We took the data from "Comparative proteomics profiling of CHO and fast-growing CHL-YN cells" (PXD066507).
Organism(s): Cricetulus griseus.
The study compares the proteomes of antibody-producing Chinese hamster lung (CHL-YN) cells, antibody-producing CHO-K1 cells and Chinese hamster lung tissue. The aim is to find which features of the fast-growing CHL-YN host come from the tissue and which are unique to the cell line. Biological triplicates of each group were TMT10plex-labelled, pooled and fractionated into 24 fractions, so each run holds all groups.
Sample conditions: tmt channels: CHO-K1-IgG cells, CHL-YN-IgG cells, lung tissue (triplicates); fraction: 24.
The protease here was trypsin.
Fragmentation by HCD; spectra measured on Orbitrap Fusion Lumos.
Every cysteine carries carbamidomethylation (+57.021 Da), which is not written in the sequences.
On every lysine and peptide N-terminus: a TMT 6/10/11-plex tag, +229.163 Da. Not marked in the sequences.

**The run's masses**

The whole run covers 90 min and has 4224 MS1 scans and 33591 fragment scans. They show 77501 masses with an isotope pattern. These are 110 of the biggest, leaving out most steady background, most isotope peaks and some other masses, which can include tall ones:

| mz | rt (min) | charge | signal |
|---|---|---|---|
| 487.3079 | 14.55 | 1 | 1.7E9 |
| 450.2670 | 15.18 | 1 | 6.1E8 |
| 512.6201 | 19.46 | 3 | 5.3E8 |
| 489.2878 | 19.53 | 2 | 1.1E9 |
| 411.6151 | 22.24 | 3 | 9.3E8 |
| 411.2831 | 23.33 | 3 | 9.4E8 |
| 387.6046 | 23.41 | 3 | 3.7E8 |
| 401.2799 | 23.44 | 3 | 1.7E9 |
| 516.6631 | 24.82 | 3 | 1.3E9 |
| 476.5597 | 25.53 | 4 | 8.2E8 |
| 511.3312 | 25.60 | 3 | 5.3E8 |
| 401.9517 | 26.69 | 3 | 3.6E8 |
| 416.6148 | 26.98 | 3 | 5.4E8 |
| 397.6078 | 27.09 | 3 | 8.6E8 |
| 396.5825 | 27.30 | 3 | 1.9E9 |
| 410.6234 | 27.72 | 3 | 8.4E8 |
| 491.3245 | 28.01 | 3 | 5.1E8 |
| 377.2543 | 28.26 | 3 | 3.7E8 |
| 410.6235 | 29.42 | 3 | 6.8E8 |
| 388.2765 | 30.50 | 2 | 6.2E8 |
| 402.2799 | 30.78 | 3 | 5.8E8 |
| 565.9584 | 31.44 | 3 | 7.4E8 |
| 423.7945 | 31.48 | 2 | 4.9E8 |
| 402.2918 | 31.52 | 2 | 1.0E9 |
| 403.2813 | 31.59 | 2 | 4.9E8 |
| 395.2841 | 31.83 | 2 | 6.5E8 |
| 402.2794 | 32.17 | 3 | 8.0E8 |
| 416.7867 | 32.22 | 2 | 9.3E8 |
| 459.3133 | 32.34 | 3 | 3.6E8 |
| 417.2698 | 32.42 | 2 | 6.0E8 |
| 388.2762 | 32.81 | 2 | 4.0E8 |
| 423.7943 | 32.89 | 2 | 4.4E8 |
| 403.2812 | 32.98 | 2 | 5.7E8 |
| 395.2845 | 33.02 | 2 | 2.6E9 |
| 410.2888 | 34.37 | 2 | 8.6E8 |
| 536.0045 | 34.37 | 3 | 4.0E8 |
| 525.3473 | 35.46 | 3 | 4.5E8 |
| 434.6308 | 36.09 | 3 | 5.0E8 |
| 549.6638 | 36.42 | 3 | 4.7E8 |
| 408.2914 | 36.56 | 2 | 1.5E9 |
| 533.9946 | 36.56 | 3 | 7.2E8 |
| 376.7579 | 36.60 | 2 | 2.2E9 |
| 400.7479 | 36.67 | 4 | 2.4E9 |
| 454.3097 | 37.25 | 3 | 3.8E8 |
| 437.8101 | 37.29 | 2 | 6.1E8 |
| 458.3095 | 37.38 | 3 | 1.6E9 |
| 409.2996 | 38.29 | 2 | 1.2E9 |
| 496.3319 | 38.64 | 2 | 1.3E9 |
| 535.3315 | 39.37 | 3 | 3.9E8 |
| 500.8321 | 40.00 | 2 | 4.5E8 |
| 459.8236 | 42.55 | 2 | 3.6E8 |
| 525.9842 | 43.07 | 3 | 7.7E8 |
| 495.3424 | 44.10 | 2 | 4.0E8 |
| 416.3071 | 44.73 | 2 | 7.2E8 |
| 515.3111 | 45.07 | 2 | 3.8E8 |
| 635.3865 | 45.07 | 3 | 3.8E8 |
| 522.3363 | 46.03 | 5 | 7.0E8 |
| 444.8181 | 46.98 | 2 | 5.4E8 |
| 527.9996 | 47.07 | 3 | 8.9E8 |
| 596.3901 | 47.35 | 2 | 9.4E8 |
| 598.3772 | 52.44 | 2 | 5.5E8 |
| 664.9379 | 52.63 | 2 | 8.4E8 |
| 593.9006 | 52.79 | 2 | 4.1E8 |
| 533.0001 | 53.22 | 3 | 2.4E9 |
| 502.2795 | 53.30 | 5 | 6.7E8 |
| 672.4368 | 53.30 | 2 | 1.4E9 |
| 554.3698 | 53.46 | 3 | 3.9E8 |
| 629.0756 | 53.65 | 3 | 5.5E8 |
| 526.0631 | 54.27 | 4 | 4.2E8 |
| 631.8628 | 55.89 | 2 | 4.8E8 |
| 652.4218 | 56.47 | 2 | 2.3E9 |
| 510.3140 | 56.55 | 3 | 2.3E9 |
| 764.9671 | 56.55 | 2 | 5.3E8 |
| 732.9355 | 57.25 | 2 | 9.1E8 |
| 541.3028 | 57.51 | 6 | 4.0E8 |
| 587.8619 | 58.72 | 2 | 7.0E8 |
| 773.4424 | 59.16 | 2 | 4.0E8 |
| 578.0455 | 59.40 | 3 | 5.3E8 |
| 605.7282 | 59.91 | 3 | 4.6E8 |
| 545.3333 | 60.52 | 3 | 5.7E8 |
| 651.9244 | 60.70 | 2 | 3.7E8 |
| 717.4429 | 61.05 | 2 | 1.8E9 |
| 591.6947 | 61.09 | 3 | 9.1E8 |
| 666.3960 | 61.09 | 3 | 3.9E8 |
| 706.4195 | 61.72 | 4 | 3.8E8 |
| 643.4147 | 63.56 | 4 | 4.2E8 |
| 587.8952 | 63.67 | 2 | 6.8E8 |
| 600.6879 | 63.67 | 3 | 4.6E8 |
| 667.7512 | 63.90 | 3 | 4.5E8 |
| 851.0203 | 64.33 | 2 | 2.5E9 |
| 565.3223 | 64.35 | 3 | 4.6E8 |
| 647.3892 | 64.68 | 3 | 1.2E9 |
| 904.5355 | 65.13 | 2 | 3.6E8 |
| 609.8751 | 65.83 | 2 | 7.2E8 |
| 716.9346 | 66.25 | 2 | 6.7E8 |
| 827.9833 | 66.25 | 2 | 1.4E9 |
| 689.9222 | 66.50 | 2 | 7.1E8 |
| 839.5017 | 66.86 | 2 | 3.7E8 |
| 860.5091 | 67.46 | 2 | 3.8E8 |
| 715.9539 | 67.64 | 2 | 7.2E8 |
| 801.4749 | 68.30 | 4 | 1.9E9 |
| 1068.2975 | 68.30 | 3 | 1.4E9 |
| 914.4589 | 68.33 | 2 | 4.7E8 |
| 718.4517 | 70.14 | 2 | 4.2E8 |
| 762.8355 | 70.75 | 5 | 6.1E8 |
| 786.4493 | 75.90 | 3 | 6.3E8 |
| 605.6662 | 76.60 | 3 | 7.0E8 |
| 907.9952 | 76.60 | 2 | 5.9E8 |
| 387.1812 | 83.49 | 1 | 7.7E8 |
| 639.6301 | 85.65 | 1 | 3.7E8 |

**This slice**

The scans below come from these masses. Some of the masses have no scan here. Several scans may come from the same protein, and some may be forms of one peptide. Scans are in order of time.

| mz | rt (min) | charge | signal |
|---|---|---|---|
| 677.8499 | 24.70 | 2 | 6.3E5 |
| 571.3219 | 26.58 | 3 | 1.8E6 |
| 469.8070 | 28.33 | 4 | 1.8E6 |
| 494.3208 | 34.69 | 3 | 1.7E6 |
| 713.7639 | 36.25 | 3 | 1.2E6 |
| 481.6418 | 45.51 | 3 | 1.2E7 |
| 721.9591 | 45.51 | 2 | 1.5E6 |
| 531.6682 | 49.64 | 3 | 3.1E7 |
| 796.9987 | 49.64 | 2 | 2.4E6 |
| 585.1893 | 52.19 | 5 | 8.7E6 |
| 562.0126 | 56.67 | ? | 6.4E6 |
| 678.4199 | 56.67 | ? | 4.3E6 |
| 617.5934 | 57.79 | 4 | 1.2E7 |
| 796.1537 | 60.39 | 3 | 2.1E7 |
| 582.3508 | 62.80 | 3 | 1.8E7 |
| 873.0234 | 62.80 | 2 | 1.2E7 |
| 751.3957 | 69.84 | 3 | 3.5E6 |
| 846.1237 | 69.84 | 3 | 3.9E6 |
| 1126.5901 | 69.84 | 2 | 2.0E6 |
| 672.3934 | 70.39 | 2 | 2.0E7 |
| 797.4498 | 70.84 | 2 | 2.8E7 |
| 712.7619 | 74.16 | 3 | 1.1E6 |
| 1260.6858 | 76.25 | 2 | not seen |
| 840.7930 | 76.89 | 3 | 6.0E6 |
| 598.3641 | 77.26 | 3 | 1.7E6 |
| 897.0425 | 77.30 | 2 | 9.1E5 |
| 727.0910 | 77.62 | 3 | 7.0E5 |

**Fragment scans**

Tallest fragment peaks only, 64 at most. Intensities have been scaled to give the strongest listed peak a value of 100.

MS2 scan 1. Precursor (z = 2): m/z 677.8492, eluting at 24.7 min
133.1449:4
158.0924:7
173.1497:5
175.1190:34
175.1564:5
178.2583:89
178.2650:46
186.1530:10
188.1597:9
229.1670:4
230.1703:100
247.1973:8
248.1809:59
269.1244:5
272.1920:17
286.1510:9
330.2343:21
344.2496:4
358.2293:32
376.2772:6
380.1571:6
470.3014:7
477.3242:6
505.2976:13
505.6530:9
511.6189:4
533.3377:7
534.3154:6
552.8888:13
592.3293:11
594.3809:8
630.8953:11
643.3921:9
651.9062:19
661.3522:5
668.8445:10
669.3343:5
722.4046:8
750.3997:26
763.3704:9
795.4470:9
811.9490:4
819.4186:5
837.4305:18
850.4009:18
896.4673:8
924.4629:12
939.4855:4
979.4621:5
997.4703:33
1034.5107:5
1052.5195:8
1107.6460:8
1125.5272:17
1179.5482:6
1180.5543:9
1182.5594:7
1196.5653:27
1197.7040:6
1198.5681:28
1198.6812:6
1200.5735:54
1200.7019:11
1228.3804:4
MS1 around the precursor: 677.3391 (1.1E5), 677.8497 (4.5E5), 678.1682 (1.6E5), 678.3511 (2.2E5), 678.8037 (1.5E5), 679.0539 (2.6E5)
Suggested sequence: QFSSASSQQR
Match probability: 99%
From: E3 ubiquitin-protein ligase HECTD3 (I79_002967, G3GYR1)
Marked peaks: y1-NH3 158.0924 | y1 175.1190 | whole tag 230.1703 | y2-NH3 286.1510 | a1 330.2343 | b1 358.2293 | b2 505.2976 | b3 592.3293 | b4-H2O 661.3522 | parent-H2O²⁺ 668.8445 | parent-NH3²⁺ 669.3343 | a5 722.4046 | b5 750.3997 | y7 763.3704 | b6-H2O 819.4186 | b6 837.4305 | y8 850.4009 | a7 896.4673 | b7 924.4629 | y9-H2O 979.4621 | y9 997.4703 | b8-H2O 1034.5107 | b8 1052.5195

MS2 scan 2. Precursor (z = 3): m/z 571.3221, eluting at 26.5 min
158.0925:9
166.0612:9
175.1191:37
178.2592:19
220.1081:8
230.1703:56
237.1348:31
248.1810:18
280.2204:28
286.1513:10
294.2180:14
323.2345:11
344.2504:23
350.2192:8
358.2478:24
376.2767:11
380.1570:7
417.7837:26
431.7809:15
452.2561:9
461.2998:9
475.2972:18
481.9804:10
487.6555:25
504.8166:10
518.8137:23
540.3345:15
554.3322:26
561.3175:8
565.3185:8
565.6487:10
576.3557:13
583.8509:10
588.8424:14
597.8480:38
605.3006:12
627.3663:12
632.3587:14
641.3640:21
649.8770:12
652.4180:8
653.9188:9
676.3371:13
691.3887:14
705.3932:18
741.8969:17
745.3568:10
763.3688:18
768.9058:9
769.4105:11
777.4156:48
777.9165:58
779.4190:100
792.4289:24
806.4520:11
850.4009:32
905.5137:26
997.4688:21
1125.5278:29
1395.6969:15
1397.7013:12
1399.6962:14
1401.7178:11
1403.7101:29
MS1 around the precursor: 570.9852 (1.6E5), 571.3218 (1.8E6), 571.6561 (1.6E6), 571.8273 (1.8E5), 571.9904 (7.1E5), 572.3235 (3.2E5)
Compared with scan 1, this peptide measures about 357.26 Da heavier. Shared peaks include that scan's y1, y7, y8 and y9.
Suggested sequence: KQFSSASSQQR
Match probability: 99%
From: E3 ubiquitin-protein ligase HECTD3 (I79_002967, G3GYR1)
Marked peaks: y1-NH3 158.0925 | y1 175.1191 | whole tag 230.1703 | y2-NH3 286.1513 | b1²⁺ 294.2180 | b2²⁺ 358.2478 | b3²⁺ 431.7809 | b4²⁺ 475.2972 | b5²⁺ 518.8137 | b6²⁺ 554.3322 | parent-H2O³⁺ 565.3185 | parent-NH3³⁺ 565.6487 | b7-H2O²⁺ 588.8424 | b7²⁺ 597.8480 | y5 605.3006 | b8-H2O²⁺ 632.3587 | b8²⁺ 641.3640 | y6 676.3371 | b9²⁺ 705.3932 | y7-H2O 745.3568 | y7 763.3688 | y8 850.4009 | y9 997.4688 | y10 1125.5278

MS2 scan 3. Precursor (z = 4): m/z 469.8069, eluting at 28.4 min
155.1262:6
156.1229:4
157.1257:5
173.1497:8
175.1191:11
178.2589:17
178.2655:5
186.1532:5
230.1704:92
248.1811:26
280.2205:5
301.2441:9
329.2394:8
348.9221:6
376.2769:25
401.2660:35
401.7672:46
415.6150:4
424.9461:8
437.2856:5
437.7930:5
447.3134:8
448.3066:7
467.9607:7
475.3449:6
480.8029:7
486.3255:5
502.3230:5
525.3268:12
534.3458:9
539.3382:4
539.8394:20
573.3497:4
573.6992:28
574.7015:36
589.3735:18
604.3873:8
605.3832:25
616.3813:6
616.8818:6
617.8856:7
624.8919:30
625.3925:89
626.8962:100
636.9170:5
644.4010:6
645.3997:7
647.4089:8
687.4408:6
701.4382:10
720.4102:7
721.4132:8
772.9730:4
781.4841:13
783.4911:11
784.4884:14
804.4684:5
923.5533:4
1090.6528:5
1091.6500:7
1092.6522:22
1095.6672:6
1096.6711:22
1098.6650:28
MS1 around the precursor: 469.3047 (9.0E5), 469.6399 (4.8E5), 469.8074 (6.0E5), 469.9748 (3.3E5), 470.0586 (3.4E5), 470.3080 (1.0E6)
Suggested sequence: KKQAEEVK
Match probability: 90%
From: EF-hand domain-containing protein D2 isoform X2 (Efhd2, A0A9J7FB61)
Marked peaks: whole tag 230.1704 | y1 376.2769 | b5³⁺ 424.9461 | b6³⁺ 467.9607 | y2 475.3449 | y3 604.3873 | b5²⁺ 636.9170 | y7²⁺ 645.3997 | b6²⁺ 701.4382 | y5 804.4684

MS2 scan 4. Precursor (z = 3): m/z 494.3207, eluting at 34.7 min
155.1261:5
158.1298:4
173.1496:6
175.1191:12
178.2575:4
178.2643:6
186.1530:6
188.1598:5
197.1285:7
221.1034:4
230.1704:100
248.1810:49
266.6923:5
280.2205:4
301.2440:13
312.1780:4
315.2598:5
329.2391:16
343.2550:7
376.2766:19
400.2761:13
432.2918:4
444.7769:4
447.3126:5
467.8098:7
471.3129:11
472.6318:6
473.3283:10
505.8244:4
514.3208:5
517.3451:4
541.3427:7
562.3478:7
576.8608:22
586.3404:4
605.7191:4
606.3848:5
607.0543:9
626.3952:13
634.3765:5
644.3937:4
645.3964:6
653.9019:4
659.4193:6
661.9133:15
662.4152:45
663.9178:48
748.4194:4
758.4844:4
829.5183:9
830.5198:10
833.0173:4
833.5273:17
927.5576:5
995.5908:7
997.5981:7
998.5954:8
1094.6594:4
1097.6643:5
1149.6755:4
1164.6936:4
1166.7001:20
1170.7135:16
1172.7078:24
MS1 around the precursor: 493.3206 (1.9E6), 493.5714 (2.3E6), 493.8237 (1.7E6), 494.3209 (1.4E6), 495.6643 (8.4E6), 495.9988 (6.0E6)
Suggested sequence: VAAYNKK
Match probability: 99%
From: Bifunctional 3'-phosphoadenosine 5'-phosphosulfate synthase 1 (LOC100762413, A0A9J7HAI8)
Marked peaks: whole tag 230.1704 | a1 301.2440 | b1 329.2391 | y1 376.2766 | b2 400.2761 | b3 471.3129 | y4²⁺ 505.8244 | y5²⁺ 541.3427 | y6²⁺ 576.8608 | a4 606.3848 | b4 634.3765 | b5 748.4194

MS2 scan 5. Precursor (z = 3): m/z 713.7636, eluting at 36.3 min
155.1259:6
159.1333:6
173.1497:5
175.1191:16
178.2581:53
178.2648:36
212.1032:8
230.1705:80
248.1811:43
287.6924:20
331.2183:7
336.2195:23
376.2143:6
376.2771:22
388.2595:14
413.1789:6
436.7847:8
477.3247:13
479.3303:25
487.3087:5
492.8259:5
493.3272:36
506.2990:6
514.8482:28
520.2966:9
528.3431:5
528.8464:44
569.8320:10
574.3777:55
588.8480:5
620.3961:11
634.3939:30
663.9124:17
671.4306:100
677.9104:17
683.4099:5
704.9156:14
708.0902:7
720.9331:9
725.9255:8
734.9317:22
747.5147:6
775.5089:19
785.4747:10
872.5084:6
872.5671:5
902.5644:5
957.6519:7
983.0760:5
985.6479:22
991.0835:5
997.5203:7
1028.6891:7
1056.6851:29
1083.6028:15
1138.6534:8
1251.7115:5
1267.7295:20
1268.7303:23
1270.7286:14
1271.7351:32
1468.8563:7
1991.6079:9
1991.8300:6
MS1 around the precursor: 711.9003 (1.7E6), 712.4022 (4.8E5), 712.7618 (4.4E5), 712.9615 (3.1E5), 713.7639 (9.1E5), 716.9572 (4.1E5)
Suggested sequence: TSKPLAPNSNPPTK
Match probability: 99%
From: Zinc finger E-box-binding homeobox 2 (I79_016567, G3HZQ8)
Marked peaks: internal PN 212.1032 | whole tag 230.1705 | y3²⁺ 287.6924 | b1 331.2183 | y4²⁺ 336.2195 | y1 376.2771 | b3²⁺ 388.2595 | internal PNSN 413.1789 | b4²⁺ 436.7847 | y2 477.3247 | b5²⁺ 493.3272 | b6²⁺ 528.8464 | y3 574.3777 | b8²⁺ 634.3939 | y4 671.4306 | b9²⁺ 677.9104 | parent-NH3³⁺ 708.0902 | b10-H2O²⁺ 725.9255 | b10²⁺ 734.9317 | a3 747.5147 | b3 775.5089 | y5 785.4747 | y6 872.5084 | b4 872.5671 | a5 957.6519 | b5 985.6479 | a6 1028.6891 | b6 1056.6851 | y8 1083.6028 | y10 1267.7295 | y10 iso1 1268.7303 | b10 1468.8563

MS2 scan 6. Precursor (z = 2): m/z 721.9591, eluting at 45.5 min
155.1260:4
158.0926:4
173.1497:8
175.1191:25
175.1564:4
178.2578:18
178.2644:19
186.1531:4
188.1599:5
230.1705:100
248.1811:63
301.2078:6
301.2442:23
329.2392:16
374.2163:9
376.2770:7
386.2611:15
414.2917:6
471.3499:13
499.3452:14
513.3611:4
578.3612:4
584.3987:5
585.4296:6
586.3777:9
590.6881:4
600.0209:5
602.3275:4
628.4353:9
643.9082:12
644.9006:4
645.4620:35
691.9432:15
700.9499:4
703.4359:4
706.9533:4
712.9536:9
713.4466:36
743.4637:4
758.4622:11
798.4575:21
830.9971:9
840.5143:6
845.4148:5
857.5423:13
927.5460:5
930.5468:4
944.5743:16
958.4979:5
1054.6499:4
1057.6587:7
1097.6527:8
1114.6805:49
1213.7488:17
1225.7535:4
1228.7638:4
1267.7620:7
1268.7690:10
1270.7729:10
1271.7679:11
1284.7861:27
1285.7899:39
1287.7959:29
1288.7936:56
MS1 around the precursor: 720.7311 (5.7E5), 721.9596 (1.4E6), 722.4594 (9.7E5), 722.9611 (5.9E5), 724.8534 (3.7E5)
Suggested sequence: VGISPDKLR
Match probability: 99%
From: Glycine--tRNA ligase (Gars1, A0A9J7JZ26)
Marked peaks: y1-NH3 158.0926 | y1 175.1191 | whole tag 230.1705 | a1 301.2442 | b1 329.2392 | b2 386.2611 | a3 471.3499 | b3 499.3452 | b7²⁺ 578.3612 | b4 586.3777 | y3-NH3 628.4353 | y3 645.4620 | parent-H2O²⁺ 712.9536 | parent-NH3²⁺ 713.4466 | y4-NH3 743.4637 | b6 798.4575 | y5-NH3 840.5143 | y5 857.5423 | y6-NH3 927.5460 | y6 944.5743 | y7 1057.6587 | y8-NH3 1097.6527 | y8 1114.6805

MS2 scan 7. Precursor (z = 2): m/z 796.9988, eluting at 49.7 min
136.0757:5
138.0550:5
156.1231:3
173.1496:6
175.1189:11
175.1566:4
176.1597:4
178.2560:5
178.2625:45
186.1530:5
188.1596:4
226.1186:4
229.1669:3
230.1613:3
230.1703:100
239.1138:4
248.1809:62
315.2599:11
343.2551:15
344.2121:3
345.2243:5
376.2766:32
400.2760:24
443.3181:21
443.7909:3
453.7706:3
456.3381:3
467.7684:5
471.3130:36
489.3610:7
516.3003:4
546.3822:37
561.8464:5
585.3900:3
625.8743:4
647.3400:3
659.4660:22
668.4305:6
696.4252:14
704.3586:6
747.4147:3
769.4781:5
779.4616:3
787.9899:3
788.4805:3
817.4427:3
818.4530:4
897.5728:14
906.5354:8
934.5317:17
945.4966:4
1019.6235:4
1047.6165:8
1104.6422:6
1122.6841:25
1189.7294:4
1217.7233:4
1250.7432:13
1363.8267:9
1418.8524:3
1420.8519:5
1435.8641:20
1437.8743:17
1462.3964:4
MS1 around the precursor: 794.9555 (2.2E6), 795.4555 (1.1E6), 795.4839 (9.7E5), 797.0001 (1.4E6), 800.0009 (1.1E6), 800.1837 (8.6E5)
Suggested sequence: LGAPQTHLGLK
Match probability: 99%
From: EF-hand domain-containing protein D2 isoform X2 (Efhd2, A0A9J7FB61)
Marked peaks: internal PQ 226.1186 | whole tag 230.1703 | internal TH 239.1138 | a1 315.2599 | b1 343.2551 | y1 376.2766 | b2 400.2760 | a3 443.3181 | b7²⁺ 467.7684 | b3 471.3130 | y2 489.3610 | y3 546.3822 | y8²⁺ 561.8464 | y10²⁺ 625.8743 | y4 659.4660 | a5 668.4305 | b5 696.4252 | b6-H2O 779.4616 | parent-H2O²⁺ 787.9899 | parent-NH3²⁺ 788.4805 | y6 897.5728 | a7 906.5354 | b7 934.5317 | a8 1019.6235 | b8 1047.6165 | b9 1104.6422 | y8 1122.6841 | a10 1189.7294 | b10 1217.7233 | y10 1250.7432

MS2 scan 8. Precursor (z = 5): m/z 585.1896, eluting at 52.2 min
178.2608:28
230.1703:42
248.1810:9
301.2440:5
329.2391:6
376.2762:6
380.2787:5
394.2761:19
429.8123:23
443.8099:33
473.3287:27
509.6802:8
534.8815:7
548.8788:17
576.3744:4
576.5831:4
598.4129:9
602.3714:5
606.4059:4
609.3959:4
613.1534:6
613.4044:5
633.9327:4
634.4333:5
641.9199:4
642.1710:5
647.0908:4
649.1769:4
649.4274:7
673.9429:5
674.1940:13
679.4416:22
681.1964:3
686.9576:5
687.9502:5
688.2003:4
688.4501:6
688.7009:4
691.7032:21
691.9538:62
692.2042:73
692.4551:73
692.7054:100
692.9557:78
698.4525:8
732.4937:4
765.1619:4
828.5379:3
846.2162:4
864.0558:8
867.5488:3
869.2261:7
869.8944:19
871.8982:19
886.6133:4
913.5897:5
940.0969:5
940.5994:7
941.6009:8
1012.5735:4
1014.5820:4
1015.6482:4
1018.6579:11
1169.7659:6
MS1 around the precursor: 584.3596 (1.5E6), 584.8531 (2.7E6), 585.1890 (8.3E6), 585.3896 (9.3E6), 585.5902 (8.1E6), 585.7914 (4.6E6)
Suggested sequence: VTKVPLVAEKPLKEPK
Match probability: 99%
From: Glycine--tRNA ligase (Gars1, A0A9J7JZ26)
Marked peaks: whole tag 230.1703 | a1 301.2440 | b1 329.2391 | y1 376.2762 | b3²⁺ 394.2761 | b4²⁺ 443.8099 | y2 473.3287 | y7³⁺ 509.6802 | b6²⁺ 548.8788 | y9³⁺ 576.3744 | b7²⁺ 598.4129 | y3 602.3714 | y10³⁺ 609.3959 | b8²⁺ 633.9327 | b8²⁺ iso1 634.4333 | y11³⁺ 647.0908 | y12³⁺ 679.4416 | b9²⁺ 698.4525 | y8²⁺ 828.5379 | y9²⁺ 864.0558 | internal PLVAEK 867.5488 | b4 886.6133 | y10²⁺ 913.5897 | y12²⁺ 1018.6579 | y6 1169.7659

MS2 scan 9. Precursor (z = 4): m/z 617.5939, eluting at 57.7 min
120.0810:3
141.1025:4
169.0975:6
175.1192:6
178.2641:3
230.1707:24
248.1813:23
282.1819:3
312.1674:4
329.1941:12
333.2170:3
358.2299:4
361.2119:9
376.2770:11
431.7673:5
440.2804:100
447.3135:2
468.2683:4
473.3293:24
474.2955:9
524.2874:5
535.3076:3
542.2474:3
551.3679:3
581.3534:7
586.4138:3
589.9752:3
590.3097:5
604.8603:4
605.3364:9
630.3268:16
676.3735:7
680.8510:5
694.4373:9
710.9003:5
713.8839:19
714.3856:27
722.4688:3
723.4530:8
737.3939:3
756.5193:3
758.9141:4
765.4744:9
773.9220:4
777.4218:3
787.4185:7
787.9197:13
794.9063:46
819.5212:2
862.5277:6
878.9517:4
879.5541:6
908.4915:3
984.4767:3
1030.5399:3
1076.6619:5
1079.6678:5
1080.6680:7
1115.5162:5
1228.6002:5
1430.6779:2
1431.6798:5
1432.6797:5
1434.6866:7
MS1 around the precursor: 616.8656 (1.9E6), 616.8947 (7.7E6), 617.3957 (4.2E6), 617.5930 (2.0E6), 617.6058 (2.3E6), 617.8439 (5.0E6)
Suggested sequence: MIMATNRPDTLDPALLRPGR
Match probability: 99%
From: 26S proteasome regulatory subunit 10B (Psmc6, A0A9J7J8R2)
Marked peaks: internal PA-CO 141.1025 | internal PA 169.0975 | y1 175.1192 | whole tag 230.1707 | internal PAL 282.1819 | y3-NH3 312.1674 | y3 329.1941 | a1 333.2170 | b1 361.2119 | y8-NH3²⁺ 431.7673 | y8²⁺ 440.2804 | y4-NH3 468.2683 | b2 474.2955 | b7²⁺ 524.2874 | internal PDTLD 542.2474 | internal PALLR 551.3679 | y5-NH3 581.3534 | y11²⁺ 604.8603 | b3 605.3364 | b9²⁺ 630.3268 | b4 676.3735 | b10²⁺ 680.8510 | y6-NH3 694.4373 | y13²⁺ 710.9003 | b11²⁺ 737.3939 | y7-NH3 765.4744 | b5 777.4218 | b12²⁺ 794.9063 | y8-NH3 862.5277 | b14²⁺ 878.9517 | y8 879.5541 | b7-NH3 1030.5399

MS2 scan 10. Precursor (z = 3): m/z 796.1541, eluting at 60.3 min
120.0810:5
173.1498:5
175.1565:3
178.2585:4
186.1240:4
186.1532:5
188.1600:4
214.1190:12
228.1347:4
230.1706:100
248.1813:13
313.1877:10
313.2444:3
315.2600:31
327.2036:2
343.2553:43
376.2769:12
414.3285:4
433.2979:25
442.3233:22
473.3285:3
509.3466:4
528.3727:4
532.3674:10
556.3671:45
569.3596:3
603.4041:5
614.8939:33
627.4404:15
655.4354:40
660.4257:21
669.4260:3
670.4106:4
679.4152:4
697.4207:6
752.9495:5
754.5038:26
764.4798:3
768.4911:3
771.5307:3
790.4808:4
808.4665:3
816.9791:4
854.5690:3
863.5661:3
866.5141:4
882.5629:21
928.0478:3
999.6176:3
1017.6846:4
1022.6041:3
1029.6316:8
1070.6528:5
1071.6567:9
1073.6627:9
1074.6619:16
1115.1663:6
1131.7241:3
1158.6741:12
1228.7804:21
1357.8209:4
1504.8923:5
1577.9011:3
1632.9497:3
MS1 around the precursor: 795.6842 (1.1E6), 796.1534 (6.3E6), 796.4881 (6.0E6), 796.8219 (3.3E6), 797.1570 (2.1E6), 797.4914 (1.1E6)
Suggested sequence: IVNVVQFEPNKGAVGK
Match probability: 99%
From: Glycine--tRNA ligase (Gars1, A0A9J7JZ26)
Marked peaks: immonium F 120.0810 | internal VN-CO 186.1240 | internal VN 214.1190 | internal VQ 228.1347 | whole tag 230.1706 | internal VNV 313.1877 | a1 315.2600 | internal VVQ 327.2036 | b1 343.2553 | y1 376.2769 | a2 414.3285 | y2 433.2979 | b2 442.3233 | y6²⁺ 509.3466 | a3 528.3727 | y3 532.3674 | b3 556.3671 | internal PNK 569.3596 | y4 603.4041 | y8²⁺ 614.8939 | a4 627.4404 | b4 655.4354 | y5 660.4257 | y9-H2O²⁺ 670.4106 | y9²⁺ 679.4152 | internal PNKGA 697.4207 | y10²⁺ 752.9495 | b5 754.5038 | parent-NH3³⁺ 790.4808 | y11-NH3²⁺ 808.4665 | y11²⁺ 816.9791 | a6 854.5690 | y12²⁺ 866.5141 | b6 882.5629 | b13²⁺ 928.0478 | y6 1017.6846 | y15²⁺ 1022.6041 | b7 1029.6316 | y7 1131.7241 | b8 1158.6741 | y8 1228.7804 | y9 1357.8209 | y10 1504.8923 | y11 1632.9497

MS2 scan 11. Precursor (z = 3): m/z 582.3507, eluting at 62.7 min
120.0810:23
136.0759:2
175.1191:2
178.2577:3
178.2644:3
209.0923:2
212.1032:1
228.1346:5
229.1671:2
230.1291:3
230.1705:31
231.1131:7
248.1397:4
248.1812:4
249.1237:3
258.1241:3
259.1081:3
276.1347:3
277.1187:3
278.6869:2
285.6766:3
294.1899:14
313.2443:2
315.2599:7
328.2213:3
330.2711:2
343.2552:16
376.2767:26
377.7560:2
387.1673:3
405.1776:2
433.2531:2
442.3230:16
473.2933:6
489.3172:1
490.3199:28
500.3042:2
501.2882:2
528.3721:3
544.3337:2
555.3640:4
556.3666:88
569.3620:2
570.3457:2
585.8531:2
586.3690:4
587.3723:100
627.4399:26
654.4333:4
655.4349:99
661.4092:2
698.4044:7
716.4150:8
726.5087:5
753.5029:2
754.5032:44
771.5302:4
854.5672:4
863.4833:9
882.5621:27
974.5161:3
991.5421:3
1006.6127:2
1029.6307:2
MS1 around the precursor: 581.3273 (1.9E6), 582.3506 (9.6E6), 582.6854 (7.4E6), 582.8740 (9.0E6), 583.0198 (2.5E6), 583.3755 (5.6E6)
Relative to scan 10, the neutral mass is about 641.41 Da lighter. Recurring here: scan 10's b1, b2, b3, b4, b5, b6, b7 and y1. Shifted by that mass, divided by the ion's charge: that scan's y7 to 490.3199 (y2 here), y8 to 587.3723 (y3 here), y8²⁺ to 294.1899 (y3²⁺ here), y9 to 716.4150 (y4 here), y10 to 863.4833 (y5 here).
Suggested sequence: IVNVVQFEPNK
Match probability: 99%
From: Glycine--tRNA ligase (Gars1, A0A9J7JZ26)
Marked peaks: immonium F 120.0810 | internal PN 212.1032 | internal VQ 228.1346 | whole tag 230.1705 | internal QF-CO 248.1397 | internal FE-CO 249.1237 | internal FE-H2O 259.1081 | internal QF 276.1347 | internal FE 277.1187 | y3-NH3²⁺ 285.6766 | y3²⁺ 294.1899 | a1 315.2599 | b1 343.2552 | y1 376.2767 | internal QFE-H2O 387.1673 | internal QFE 405.1776 | b2 442.3230 | y2-NH3 473.2933 | y2 490.3199 | a3 528.3721 | b3 556.3666 | y3-H2O 569.3620 | y3-NH3 570.3457 | y3 587.3723 | a4 627.4399 | b4 655.4349 | y4-H2O 698.4044 | y4 716.4150 | a5 726.5087 | b5 754.5032 | a6 854.5672 | y5 863.4833 | b6 882.5621 | y6-NH3 974.5161 | y6 991.5421 | b7 1029.6307

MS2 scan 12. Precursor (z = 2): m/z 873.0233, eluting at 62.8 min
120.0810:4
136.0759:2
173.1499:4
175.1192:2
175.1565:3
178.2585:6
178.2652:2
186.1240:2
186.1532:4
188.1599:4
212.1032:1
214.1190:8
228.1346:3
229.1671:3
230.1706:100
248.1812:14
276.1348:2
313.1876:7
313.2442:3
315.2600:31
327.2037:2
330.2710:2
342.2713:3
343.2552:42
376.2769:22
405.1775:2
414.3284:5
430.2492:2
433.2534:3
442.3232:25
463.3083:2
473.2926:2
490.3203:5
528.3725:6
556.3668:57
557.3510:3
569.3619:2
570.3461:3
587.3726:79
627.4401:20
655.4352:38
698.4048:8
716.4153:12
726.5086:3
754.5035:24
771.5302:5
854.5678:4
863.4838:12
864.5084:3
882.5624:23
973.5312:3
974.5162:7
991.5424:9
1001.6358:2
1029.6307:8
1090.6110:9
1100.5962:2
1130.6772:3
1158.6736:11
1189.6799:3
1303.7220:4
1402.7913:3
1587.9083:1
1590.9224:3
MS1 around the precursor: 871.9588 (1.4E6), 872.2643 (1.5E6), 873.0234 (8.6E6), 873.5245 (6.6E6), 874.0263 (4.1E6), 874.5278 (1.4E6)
Same neutral mass as scan 11, at another charge and at about the same time. The peaks in common include scan 11's b6, b7, y1, y2, y3, y4, y5 and y6.
Suggested sequence: IVNVVQFEPNK
Match probability: 99%
From: Glycine--tRNA ligase (Gars1, A0A9J7JZ26)
Marked peaks: immonium F 120.0810 | internal VN-CO 186.1240 | internal PN 212.1032 | internal VN 214.1190 | internal VQ 228.1346 | whole tag 230.1706 | internal QF 276.1348 | internal VNV 313.1876 | a1 315.2600 | internal VVQ 327.2037 | b1 343.2552 | y1 376.2769 | internal QFE 405.1775 | a2 414.3284 | b2 442.3232 | y2-NH3 473.2926 | y2 490.3203 | a3 528.3725 | b3 556.3668 | y3-H2O 569.3619 | y3-NH3 570.3461 | y3 587.3726 | a4 627.4401 | b4 655.4352 | y4-H2O 698.4048 | y4 716.4153 | a5 726.5086 | b5 754.5035 | a6 854.5678 | y5 863.4838 | parent-NH3²⁺ 864.5084 | b6 882.5624 | y6-H2O 973.5312 | y6-NH3 974.5162 | y6 991.5424 | a7 1001.6358 | b7 1029.6307 | y7 1090.6110 | a8 1130.6772 | b8 1158.6736 | y8 1189.6799 | y9 1303.7220 | y10 1402.7913

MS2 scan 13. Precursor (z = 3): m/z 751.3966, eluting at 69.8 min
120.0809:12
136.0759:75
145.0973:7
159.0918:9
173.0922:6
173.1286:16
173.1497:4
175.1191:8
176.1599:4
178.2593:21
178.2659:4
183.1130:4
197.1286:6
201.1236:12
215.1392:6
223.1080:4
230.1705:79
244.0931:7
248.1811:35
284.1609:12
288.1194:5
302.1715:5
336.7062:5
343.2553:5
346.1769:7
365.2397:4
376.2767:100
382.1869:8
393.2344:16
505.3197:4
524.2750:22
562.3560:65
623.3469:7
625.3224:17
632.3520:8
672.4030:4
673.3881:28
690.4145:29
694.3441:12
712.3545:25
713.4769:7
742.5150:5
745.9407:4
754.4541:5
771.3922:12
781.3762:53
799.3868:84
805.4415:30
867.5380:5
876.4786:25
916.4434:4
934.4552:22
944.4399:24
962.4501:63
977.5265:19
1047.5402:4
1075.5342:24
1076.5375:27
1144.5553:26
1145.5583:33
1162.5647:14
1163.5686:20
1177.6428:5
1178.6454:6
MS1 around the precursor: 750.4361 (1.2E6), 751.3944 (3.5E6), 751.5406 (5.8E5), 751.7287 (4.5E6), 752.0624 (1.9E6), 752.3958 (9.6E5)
Suggested sequence: YMTSSYLSLTADQWK
Match probability: 99%
From: Ig lambda chain V-I region BL2-like protein (H671_4g13071, A0A061I2N9)
Marked peaks: immonium Y 136.0759 | internal TA-CO 145.0973 | immonium W 159.0918 | internal TA 173.0922 | internal LS-CO 173.1286 | internal LS-H2O 183.1130 | internal LT-H2O 197.1286 | internal LS 201.1236 | internal LT 215.1392 | whole tag 230.1705 | internal DQ 244.0931 | internal SLT-H2O 284.1609 | internal TAD 288.1194 | internal SLT 302.1715 | a1 365.2397 | y1 376.2767 | b1 393.2344 | b2 524.2750 | y2 562.3560 | b3 625.3224 | y3-H2O 672.4030 | y3-NH3 673.3881 | y3 690.4145 | b4-H2O 694.3441 | b4 712.3545 | a5 771.3922 | b5-H2O 781.3762 | b5 799.3868 | y4 805.4415 | y5 876.4786 | a6 934.4552 | b6-H2O 944.4399 | b6 962.4501 | y6 977.5265 | a7 1047.5402 | b7 1075.5342 | b7 iso1 1076.5375 | b8-H2O 1144.5553 | b8-H2O iso1 1145.5583 | b8 1162.5647 | y8 1177.6428 | y8 iso1 1178.6454

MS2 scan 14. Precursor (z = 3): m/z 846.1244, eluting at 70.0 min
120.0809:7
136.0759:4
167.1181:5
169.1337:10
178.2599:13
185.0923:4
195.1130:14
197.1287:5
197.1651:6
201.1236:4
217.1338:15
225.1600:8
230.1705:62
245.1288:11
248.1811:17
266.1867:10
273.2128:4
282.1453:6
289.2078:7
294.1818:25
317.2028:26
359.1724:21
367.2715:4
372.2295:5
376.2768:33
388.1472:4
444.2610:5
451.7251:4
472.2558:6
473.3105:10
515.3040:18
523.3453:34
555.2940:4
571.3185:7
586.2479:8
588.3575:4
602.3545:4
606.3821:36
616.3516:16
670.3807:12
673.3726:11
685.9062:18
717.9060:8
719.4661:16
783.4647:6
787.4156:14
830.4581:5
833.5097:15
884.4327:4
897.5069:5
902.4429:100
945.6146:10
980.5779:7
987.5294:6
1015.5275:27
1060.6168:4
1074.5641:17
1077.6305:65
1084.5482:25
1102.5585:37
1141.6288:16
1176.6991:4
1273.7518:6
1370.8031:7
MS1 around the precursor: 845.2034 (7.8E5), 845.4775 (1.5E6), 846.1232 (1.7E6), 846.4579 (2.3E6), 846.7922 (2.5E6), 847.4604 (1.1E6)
Suggested sequence: SPTTGNDLSPPVPFNLM[+15.9949]FK
Match probability: 99%
From: Glycine--tRNA ligase (Gars1, A0A9J7JZ26)
Marked peaks: immonium F 120.0809 | internal PP-CO 167.1181 | internal PV-CO 169.1337 | internal SP 185.0923 | internal PP 195.1130 | internal PV 197.1287 | internal LS 201.1236 | internal PF-CO 217.1338 | whole tag 230.1705 | internal PF 245.1288 | internal SPP 282.1453 | a1 289.2078 | internal PPV 294.1818 | b1 317.2028 | internal PFN 359.1724 | y1 376.2768 | internal TGND 388.1472 | internal PFNL 472.2558 | b3 515.3040 | y2 523.3453 | internal PVPFN 555.2940 | y7²⁺ 571.3185 | internal PTTGND 586.2479 | a4 588.3575 | y3-CH4SO 606.3821 | b4 616.3516 | y3 670.3807 | b5 673.3726 | y10-CH4SO²⁺ 685.9062 | y10²⁺ 717.9060 | y4-CH4SO 719.4661 | y4 783.4647 | b6 787.4156 | y5-CH4SO 833.5097 | b7-H2O 884.4327 | y5 897.5069 | b7 902.4429 | y6-CH4SO 980.5779 | a8 987.5294 | b8 1015.5275 | a9 1074.5641 | y7-CH4SO 1077.6305 | b9-H2O 1084.5482 | b9 1102.5585 | y7 1141.6288 | y8-CH4SO 1176.6991 | y9-CH4SO 1273.7518 | y10-CH4SO 1370.8031

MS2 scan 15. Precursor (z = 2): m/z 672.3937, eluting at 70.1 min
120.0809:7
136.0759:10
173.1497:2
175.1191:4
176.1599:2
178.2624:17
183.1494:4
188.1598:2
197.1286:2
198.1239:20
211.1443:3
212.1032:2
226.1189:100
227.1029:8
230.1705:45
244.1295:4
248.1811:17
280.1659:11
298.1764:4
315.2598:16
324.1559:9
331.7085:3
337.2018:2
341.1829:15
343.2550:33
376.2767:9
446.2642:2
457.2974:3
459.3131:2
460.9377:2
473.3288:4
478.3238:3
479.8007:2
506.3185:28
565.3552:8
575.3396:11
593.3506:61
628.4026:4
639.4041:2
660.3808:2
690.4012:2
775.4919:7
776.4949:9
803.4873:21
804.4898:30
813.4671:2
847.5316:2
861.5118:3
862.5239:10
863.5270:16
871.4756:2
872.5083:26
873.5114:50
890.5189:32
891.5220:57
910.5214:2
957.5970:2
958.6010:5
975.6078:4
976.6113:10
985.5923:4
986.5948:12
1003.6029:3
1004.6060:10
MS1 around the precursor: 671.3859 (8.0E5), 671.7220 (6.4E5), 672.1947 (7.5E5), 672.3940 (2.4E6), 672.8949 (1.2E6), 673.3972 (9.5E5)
Suggested sequence: IYSPLSLPQP
Match probability: 99%
From: ATP synthase F(0) complex subunit 8 (MT-ATP8, P14414)
Marked peaks: immonium Y 136.0759 | y2-H2O 226.1189 | y2-NH3 227.1029 | whole tag 230.1705 | y2 244.1295 | internal SPL-H2O 280.1659 | internal SPL 298.1764 | a1 315.2598 | y3-NH3 324.1559 | y3 341.1829 | b1 343.2550 | a2 478.3238 | b2 506.3185 | a3 565.3552 | b3-H2O 575.3396 | b3 593.3506 | b4 690.4012 | a5 775.4919 | b5 803.4873 | a6 862.5239 | b6-H2O 872.5083 | b6 890.5189 | a7 975.6078 | b7-H2O 985.5923 | b7 1003.6029

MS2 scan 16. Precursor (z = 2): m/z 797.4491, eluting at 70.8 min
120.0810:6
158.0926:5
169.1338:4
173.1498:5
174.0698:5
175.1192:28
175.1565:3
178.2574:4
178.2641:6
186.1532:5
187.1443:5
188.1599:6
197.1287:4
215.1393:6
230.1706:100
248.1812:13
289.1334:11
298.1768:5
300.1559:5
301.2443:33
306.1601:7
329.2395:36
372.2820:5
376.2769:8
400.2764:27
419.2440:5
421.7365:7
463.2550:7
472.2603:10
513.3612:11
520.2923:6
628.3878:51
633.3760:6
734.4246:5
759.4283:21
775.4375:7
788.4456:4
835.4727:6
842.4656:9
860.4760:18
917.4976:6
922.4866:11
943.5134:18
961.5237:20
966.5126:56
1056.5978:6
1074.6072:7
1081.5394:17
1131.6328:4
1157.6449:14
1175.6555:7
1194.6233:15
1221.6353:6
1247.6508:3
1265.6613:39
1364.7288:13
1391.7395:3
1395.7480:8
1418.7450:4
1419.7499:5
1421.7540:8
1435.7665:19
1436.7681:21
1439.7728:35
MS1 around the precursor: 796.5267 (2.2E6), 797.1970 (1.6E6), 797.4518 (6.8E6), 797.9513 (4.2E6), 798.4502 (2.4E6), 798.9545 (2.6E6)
Suggested sequence: VALDMTTLTIMR
Match probability: 99%
From: 26S proteasome regulatory subunit 10B (Psmc6, A0A9J7J8R2)
Marked peaks: y1-NH3 158.0926 | y1 175.1192 | internal TL-CO 187.1443 | internal TL-H2O 197.1287 | internal TL 215.1393 | whole tag 230.1706 | y2-NH3 289.1334 | internal ALD 300.1559 | a1 301.2443 | y2 306.1601 | b1 329.2395 | a2 372.2820 | b2 400.2764 | y3 419.2440 | b3 513.3612 | y4 520.2923 | b4 628.3878 | y5 633.3760 | y6 734.4246 | b5 759.4283 | parent-H2O²⁺ 788.4456 | y7 835.4727 | b6-H2O 842.4656 | b6 860.4760 | b7-H2O 943.5134 | b7 961.5237 | y8 966.5126 | b8-H2O 1056.5978 | b8 1074.6072 | y9 1081.5394 | b9-H2O 1157.6449 | b9 1175.6555 | y10 1194.6233 | y11-H2O 1247.6508 | y11 1265.6613

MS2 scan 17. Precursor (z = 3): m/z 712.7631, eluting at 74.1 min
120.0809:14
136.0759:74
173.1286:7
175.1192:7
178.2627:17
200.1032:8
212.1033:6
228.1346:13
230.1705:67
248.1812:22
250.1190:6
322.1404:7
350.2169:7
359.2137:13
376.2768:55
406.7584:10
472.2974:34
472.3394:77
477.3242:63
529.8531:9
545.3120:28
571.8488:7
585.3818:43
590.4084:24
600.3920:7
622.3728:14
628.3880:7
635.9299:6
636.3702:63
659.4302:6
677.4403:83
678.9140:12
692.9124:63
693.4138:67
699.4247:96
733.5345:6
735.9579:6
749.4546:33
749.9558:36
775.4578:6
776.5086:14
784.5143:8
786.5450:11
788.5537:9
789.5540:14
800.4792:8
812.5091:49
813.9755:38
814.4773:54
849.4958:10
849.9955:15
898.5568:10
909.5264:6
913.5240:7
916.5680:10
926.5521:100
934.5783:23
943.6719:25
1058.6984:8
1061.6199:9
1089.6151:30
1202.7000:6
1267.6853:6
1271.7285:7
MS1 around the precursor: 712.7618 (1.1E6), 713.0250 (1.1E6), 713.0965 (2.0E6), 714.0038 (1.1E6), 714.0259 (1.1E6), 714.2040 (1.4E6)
Suggested sequence: ELINLNYLGTVSLTK
Match probability: 99%
From: Dehydrogenase/reductase 7 (LOC100752553, G3IAP8)
Marked peaks: immonium Y 136.0759 | internal IN 228.1346 | whole tag 230.1705 | b1 359.2137 | y1 376.2768 | b2 472.2974 | y2 477.3242 | b3 585.3818 | y3 590.4084 | y4-H2O 659.4302 | y4 677.4403 | b4 699.4247 | y5 776.5086 | a5 784.5143 | b5 812.5091 | a6 898.5568 | b6-NH3 909.5264 | y7-H2O 916.5680 | b6 926.5521 | y7 934.5783 | a7 1061.6199 | b7 1089.6151 | b8 1202.7000

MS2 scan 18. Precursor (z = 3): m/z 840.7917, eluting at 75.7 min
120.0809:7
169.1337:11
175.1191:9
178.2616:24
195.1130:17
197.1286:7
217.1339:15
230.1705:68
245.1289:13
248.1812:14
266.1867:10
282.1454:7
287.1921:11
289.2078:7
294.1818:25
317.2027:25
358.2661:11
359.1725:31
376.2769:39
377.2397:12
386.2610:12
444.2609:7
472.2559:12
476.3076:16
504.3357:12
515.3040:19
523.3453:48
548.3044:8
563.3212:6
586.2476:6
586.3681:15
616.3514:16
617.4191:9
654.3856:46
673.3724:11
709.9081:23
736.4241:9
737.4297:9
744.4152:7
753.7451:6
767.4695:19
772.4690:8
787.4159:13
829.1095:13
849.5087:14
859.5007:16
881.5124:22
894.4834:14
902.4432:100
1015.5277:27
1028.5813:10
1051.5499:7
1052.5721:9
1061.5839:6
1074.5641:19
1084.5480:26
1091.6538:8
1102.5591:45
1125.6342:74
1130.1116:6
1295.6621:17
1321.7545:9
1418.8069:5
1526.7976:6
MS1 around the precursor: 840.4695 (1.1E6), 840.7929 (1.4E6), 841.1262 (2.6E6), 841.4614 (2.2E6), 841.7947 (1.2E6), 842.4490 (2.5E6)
Against scan 14, this peptide measures about 16.00 Da lighter. Shared peaks include scan 14's b4, b5, b6, b7, b8, b9, y1 and y2. Shifted by that mass, divided by the ion's charge: that scan's y3 to 654.3856, y4 to 767.4695, y5 to 881.5124, y7 to 1125.6342, y7²⁺ to 563.3212.
Suggested sequence: SPTTGNDLSPPVPFNLMFK
Match probability: 99%
From: Glycine--tRNA ligase (Gars1, A0A9J7JZ26)
Marked peaks: immonium F 120.0809 | internal PV-CO 169.1337 | internal PP 195.1130 | internal PV 197.1286 | internal PF-CO 217.1339 | whole tag 230.1705 | internal PF 245.1289 | internal SPP 282.1454 | a1 289.2078 | internal PPV 294.1818 | b1 317.2027 | y1-H2O 358.2661 | internal PFN 359.1725 | y1 376.2769 | a2 386.2610 | internal PFNL 472.2559 | b3 515.3040 | y2 523.3453 | y7²⁺ 563.3212 | internal PTTGND 586.2476 | b4 616.3514 | y3 654.3856 | b5 673.3724 | y10²⁺ 709.9081 | y11-H2O²⁺ 744.4152 | y4 767.4695 | b6 787.4159 | y5 881.5124 | b7 902.4432 | b8 1015.5277 | y6 1028.5813 | a9 1074.5641 | b9-H2O 1084.5480 | b9 1102.5591 | y7 1125.6342 | y9 1321.7545 | y10 1418.8069

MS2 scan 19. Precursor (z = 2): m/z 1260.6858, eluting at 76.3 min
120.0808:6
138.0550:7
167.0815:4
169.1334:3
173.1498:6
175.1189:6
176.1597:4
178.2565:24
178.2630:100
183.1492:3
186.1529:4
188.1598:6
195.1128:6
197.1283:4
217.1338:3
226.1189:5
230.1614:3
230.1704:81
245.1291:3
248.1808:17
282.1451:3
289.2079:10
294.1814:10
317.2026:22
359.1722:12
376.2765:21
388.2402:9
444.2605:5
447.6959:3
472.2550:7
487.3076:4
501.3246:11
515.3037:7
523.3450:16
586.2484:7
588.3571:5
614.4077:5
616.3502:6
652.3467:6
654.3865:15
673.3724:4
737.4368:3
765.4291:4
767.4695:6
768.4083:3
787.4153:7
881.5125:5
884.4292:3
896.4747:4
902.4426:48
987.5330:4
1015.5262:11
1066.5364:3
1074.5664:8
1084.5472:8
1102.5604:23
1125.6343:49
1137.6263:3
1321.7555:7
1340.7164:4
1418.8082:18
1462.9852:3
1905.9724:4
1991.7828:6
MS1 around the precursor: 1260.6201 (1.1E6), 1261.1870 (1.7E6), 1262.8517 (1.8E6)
Same neutral mass as scan 18, in a different charge state. Shared peaks include that scan's y1, y2, y3, y4, y5, y7, y9 and y10.
Suggested sequence: SPTTGNDLSPPVPFNLMFK
Match probability: 99%
From: Glycine--tRNA ligase (Gars1, A0A9J7JZ26)
Marked peaks: immonium F 120.0808 | internal PV-CO 169.1334 | internal PP 195.1128 | internal PV 197.1283 | internal PF-CO 217.1338 | whole tag 230.1704 | internal PF 245.1291 | internal SPP 282.1451 | a1 289.2079 | internal PPV 294.1814 | b1 317.2026 | internal PFN 359.1722 | y1 376.2765 | internal PFNL 472.2550 | a3 487.3076 | b3 515.3037 | y2 523.3450 | internal PTTGND 586.2484 | a4 588.3571 | b4 616.3502 | internal PPVPFN 652.3467 | y3 654.3865 | b5 673.3724 | y4 767.4695 | b6 787.4153 | y5 881.5125 | b7-H2O 884.4292 | b7 902.4426 | a8 987.5330 | b8 1015.5262 | a9 1074.5664 | b9-H2O 1084.5472 | b9 1102.5604 | y7 1125.6343 | y9 1321.7555 | y10 1418.8082

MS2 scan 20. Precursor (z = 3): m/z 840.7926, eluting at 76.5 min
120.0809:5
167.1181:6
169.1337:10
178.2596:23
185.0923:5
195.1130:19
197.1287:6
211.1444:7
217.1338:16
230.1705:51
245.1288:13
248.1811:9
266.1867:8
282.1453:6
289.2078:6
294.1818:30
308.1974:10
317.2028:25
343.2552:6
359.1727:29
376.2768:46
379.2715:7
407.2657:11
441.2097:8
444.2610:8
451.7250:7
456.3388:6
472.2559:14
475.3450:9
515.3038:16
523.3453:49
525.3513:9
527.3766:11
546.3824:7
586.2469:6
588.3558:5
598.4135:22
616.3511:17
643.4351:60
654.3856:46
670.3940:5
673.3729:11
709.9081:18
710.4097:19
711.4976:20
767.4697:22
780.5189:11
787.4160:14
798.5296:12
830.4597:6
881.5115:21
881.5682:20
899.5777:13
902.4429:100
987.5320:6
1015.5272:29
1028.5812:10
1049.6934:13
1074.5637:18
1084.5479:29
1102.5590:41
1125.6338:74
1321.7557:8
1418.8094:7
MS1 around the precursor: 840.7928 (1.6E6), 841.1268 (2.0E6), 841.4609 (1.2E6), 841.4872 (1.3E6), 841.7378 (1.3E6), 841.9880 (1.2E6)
Same neutral mass as scan 19, at another charge and at about the same time. Recurring here: that scan's y1, y2, y3, y4, y5, y7, y9 and y10.
Suggested sequence: SPTTGNDLSPPVPFNLMFK
Match probability: 99%
From: Glycine--tRNA ligase (Gars1, A0A9J7JZ26)
Marked peaks: immonium F 120.0809 | internal PP-CO 167.1181 | internal PV-CO 169.1337 | internal SP 185.0923 | internal PP 195.1130 | internal PV 197.1287 | internal PF-CO 217.1338 | whole tag 230.1705 | internal PF 245.1288 | internal SPP 282.1453 | a1 289.2078 | internal PPV 294.1818 | b1 317.2028 | internal PFN 359.1727 | y1 376.2768 | internal PFNL 472.2559 | b3 515.3038 | y2 523.3453 | internal PTTGND 586.2469 | a4 588.3558 | b4 616.3511 | y3 654.3856 | b5 673.3729 | y10²⁺ 709.9081 | y10²⁺ iso1 710.4097 | y4 767.4697 | b6 787.4160 | y5 881.5115 | b7 902.4429 | a8 987.5320 | b8 1015.5272 | y6 1028.5812 | a9 1074.5637 | b9-H2O 1084.5479 | b9 1102.5590 | y7 1125.6338 | y9 1321.7557 | y10 1418.8094

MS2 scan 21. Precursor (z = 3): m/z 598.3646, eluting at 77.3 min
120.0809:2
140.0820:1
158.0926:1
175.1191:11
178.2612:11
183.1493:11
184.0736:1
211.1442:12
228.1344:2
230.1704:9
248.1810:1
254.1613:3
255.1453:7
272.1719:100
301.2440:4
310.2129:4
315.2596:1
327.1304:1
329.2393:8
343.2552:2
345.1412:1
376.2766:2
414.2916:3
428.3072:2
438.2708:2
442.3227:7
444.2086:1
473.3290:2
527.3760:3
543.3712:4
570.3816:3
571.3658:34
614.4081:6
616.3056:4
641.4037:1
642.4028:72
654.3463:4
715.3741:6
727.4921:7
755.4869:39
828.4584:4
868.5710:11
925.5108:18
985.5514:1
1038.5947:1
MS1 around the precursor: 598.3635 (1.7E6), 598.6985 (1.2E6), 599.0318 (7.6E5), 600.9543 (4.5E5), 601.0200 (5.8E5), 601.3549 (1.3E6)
Suggested sequence: VLEAILPLVQTDPR
Match probability: 99%
From: CRK SH3-binding GNRP (Rapgef1, A0A8C2QMD6)
Marked peaks: y1-NH3 158.0926 | y1 175.1191 | internal LP-CO 183.1493 | internal LP 211.1442 | internal VQ 228.1344 | whole tag 230.1704 | y2-H2O 254.1613 | y2-NH3 255.1453 | y2 272.1719 | a1 301.2440 | internal PLV 310.2129 | internal QTD-H2O 327.1304 | b1 329.2393 | internal QTD 345.1412 | internal PLVQ 438.2708 | b2 442.3227 | internal VQTD 444.2086 | a3 543.3712 | b3 571.3658 | a4 614.4081 | y5 616.3056 | b4 642.4028 | internal PLVQTD 654.3463 | y6 715.3741 | a5 727.4921 | b5 755.4869 | y7 828.4584 | b6 868.5710 | y8 925.5108 | y9 1038.5947

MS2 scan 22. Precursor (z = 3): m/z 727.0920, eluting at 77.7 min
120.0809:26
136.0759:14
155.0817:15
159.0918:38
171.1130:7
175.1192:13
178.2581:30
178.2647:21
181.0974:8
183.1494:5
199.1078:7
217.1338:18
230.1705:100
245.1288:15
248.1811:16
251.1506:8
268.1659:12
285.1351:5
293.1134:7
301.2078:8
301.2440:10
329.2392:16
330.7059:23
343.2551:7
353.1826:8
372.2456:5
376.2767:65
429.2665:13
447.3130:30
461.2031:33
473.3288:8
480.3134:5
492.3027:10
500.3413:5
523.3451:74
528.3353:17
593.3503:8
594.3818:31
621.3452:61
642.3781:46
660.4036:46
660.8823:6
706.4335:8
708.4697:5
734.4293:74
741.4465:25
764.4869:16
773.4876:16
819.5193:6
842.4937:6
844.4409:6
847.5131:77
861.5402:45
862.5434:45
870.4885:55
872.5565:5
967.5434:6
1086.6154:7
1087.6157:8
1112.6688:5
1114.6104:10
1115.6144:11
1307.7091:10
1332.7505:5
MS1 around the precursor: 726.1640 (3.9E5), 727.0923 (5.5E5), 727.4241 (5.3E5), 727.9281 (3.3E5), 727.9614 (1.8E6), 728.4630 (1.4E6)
Suggested sequence: VYEILPTFDVLHFK
Match probability: 99%
From: Pannexin (Panx1, G3HSP2)
Marked peaks: immonium F 120.0809 | immonium Y 136.0759 | internal PT-CO 171.1130 | internal PT-H2O 181.0974 | internal PT 199.1078 | whole tag 230.1705 | internal LH 251.1506 | internal HF 285.1351 | internal YE 293.1134 | a1 301.2440 | b1 329.2392 | y3²⁺ 330.7059 | y1 376.2767 | internal PTFD 461.2031 | b2 492.3027 | y2 523.3451 | a3 593.3503 | b3 621.3452 | y3 660.4036 | a4 706.4335 | b4 734.4293 | y4 773.4876 | a5 819.5193 | b5 847.5131 | y5 872.5565 | b9 1307.7091 | y9 1332.7505

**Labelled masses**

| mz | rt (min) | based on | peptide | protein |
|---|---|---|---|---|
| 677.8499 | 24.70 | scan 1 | QFSSASSQQR | E3 ubiquitin-protein ligase HECTD3 (G3GYR1) |
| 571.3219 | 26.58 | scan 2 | KQFSSASSQQR | E3 ubiquitin-protein ligase HECTD3 (G3GYR1) |
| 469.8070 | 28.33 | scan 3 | KKQAEEVK | Efhd2 |
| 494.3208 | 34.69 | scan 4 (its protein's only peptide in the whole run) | VAAYNKK | Bifunctional 3'-phosphoadenosine 5'-phosphosulfate synthase 1 (A0A9J7HAI8) (rests on one peptide) |
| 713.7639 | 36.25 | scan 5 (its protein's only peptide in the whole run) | TSKPLAPNSNPPTK | Zinc finger E-box-binding homeobox 2 (G3HZQ8) (rests on one peptide) |
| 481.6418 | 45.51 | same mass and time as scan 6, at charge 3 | VGISPDKLR | Gars1 |
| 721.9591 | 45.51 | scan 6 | VGISPDKLR | Gars1 |
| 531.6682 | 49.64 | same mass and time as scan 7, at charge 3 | LGAPQTHLGLK | Efhd2 |
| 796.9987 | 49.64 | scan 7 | LGAPQTHLGLK | Efhd2 |
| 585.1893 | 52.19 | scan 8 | VTKVPLVAEKPLKEPK | Gars1 |
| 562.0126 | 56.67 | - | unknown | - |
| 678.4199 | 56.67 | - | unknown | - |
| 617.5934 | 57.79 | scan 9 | MIMATNRPDTLDPALLRPGR | Psmc6 |
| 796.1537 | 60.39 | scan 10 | IVNVVQFEPNKGAVGK | Gars1 |
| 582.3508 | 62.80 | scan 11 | IVNVVQFEPNK | Gars1 |
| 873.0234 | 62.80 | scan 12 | IVNVVQFEPNK | Gars1 |
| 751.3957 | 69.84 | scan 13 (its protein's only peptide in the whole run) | YMTSSYLSLTADQWK | Ig lambda chain V-I region BL2-like protein (A0A061I2N9) (rests on one peptide) |
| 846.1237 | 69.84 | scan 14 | SPTTGNDLSPPVPFNLM[+15.9949]FK | Gars1 |
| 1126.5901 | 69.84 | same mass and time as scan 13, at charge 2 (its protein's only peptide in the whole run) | YMTSSYLSLTADQWK | Ig lambda chain V-I region BL2-like protein (A0A061I2N9) (rests on one peptide) |
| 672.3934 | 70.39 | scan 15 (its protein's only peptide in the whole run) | IYSPLSLPQP | MT-ATP8 (rests on one peptide) |
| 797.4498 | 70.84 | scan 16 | VALDMTTLTIMR | Psmc6 |
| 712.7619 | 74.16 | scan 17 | ELINLNYLGTVSLTK | Dehydrogenase/reductase 7 (G3IAP8) |
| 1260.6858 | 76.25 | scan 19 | SPTTGNDLSPPVPFNLMFK | Gars1 |
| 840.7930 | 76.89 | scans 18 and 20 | SPTTGNDLSPPVPFNLMFK | Gars1 |
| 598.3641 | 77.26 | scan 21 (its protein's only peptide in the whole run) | VLEAILPLVQTDPR | Rapgef1 (rests on one peptide) |
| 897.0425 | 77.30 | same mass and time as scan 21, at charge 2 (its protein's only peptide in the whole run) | VLEAILPLVQTDPR | Rapgef1 (rests on one peptide) |
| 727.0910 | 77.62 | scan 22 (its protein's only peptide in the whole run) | VYEILPTFDVLHFK | Panx1 (rests on one peptide) |

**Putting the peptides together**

- Scans 1 and 2: 2 peptides of E3 ubiquitin-protein ligase HECTD3 (I79_002967, G3GYR1). These scans cover residues 983-993 of its 1200 residues.
- Scans 3 and 7: 2 peptides of EF-hand domain-containing protein D2 isoform X2 (Efhd2, A0A9J7FB61). These scans cover residues 160-170 and 255-262 of its 276 residues.
- Scans 6, 8, 10, 11, 12, 14, 18, 19 and 20: 5 peptides of Glycine--tRNA ligase (Gars1, A0A9J7JZ26). These scans cover residues 261-279, 416-424 and 471-502 of its 735 residues.
- Scans 9 and 16: 2 peptides of 26S proteasome regulatory subunit 10B (Psmc6, A0A9J7J8R2). These scans cover residues 112-123 and 289-308 of its 403 residues.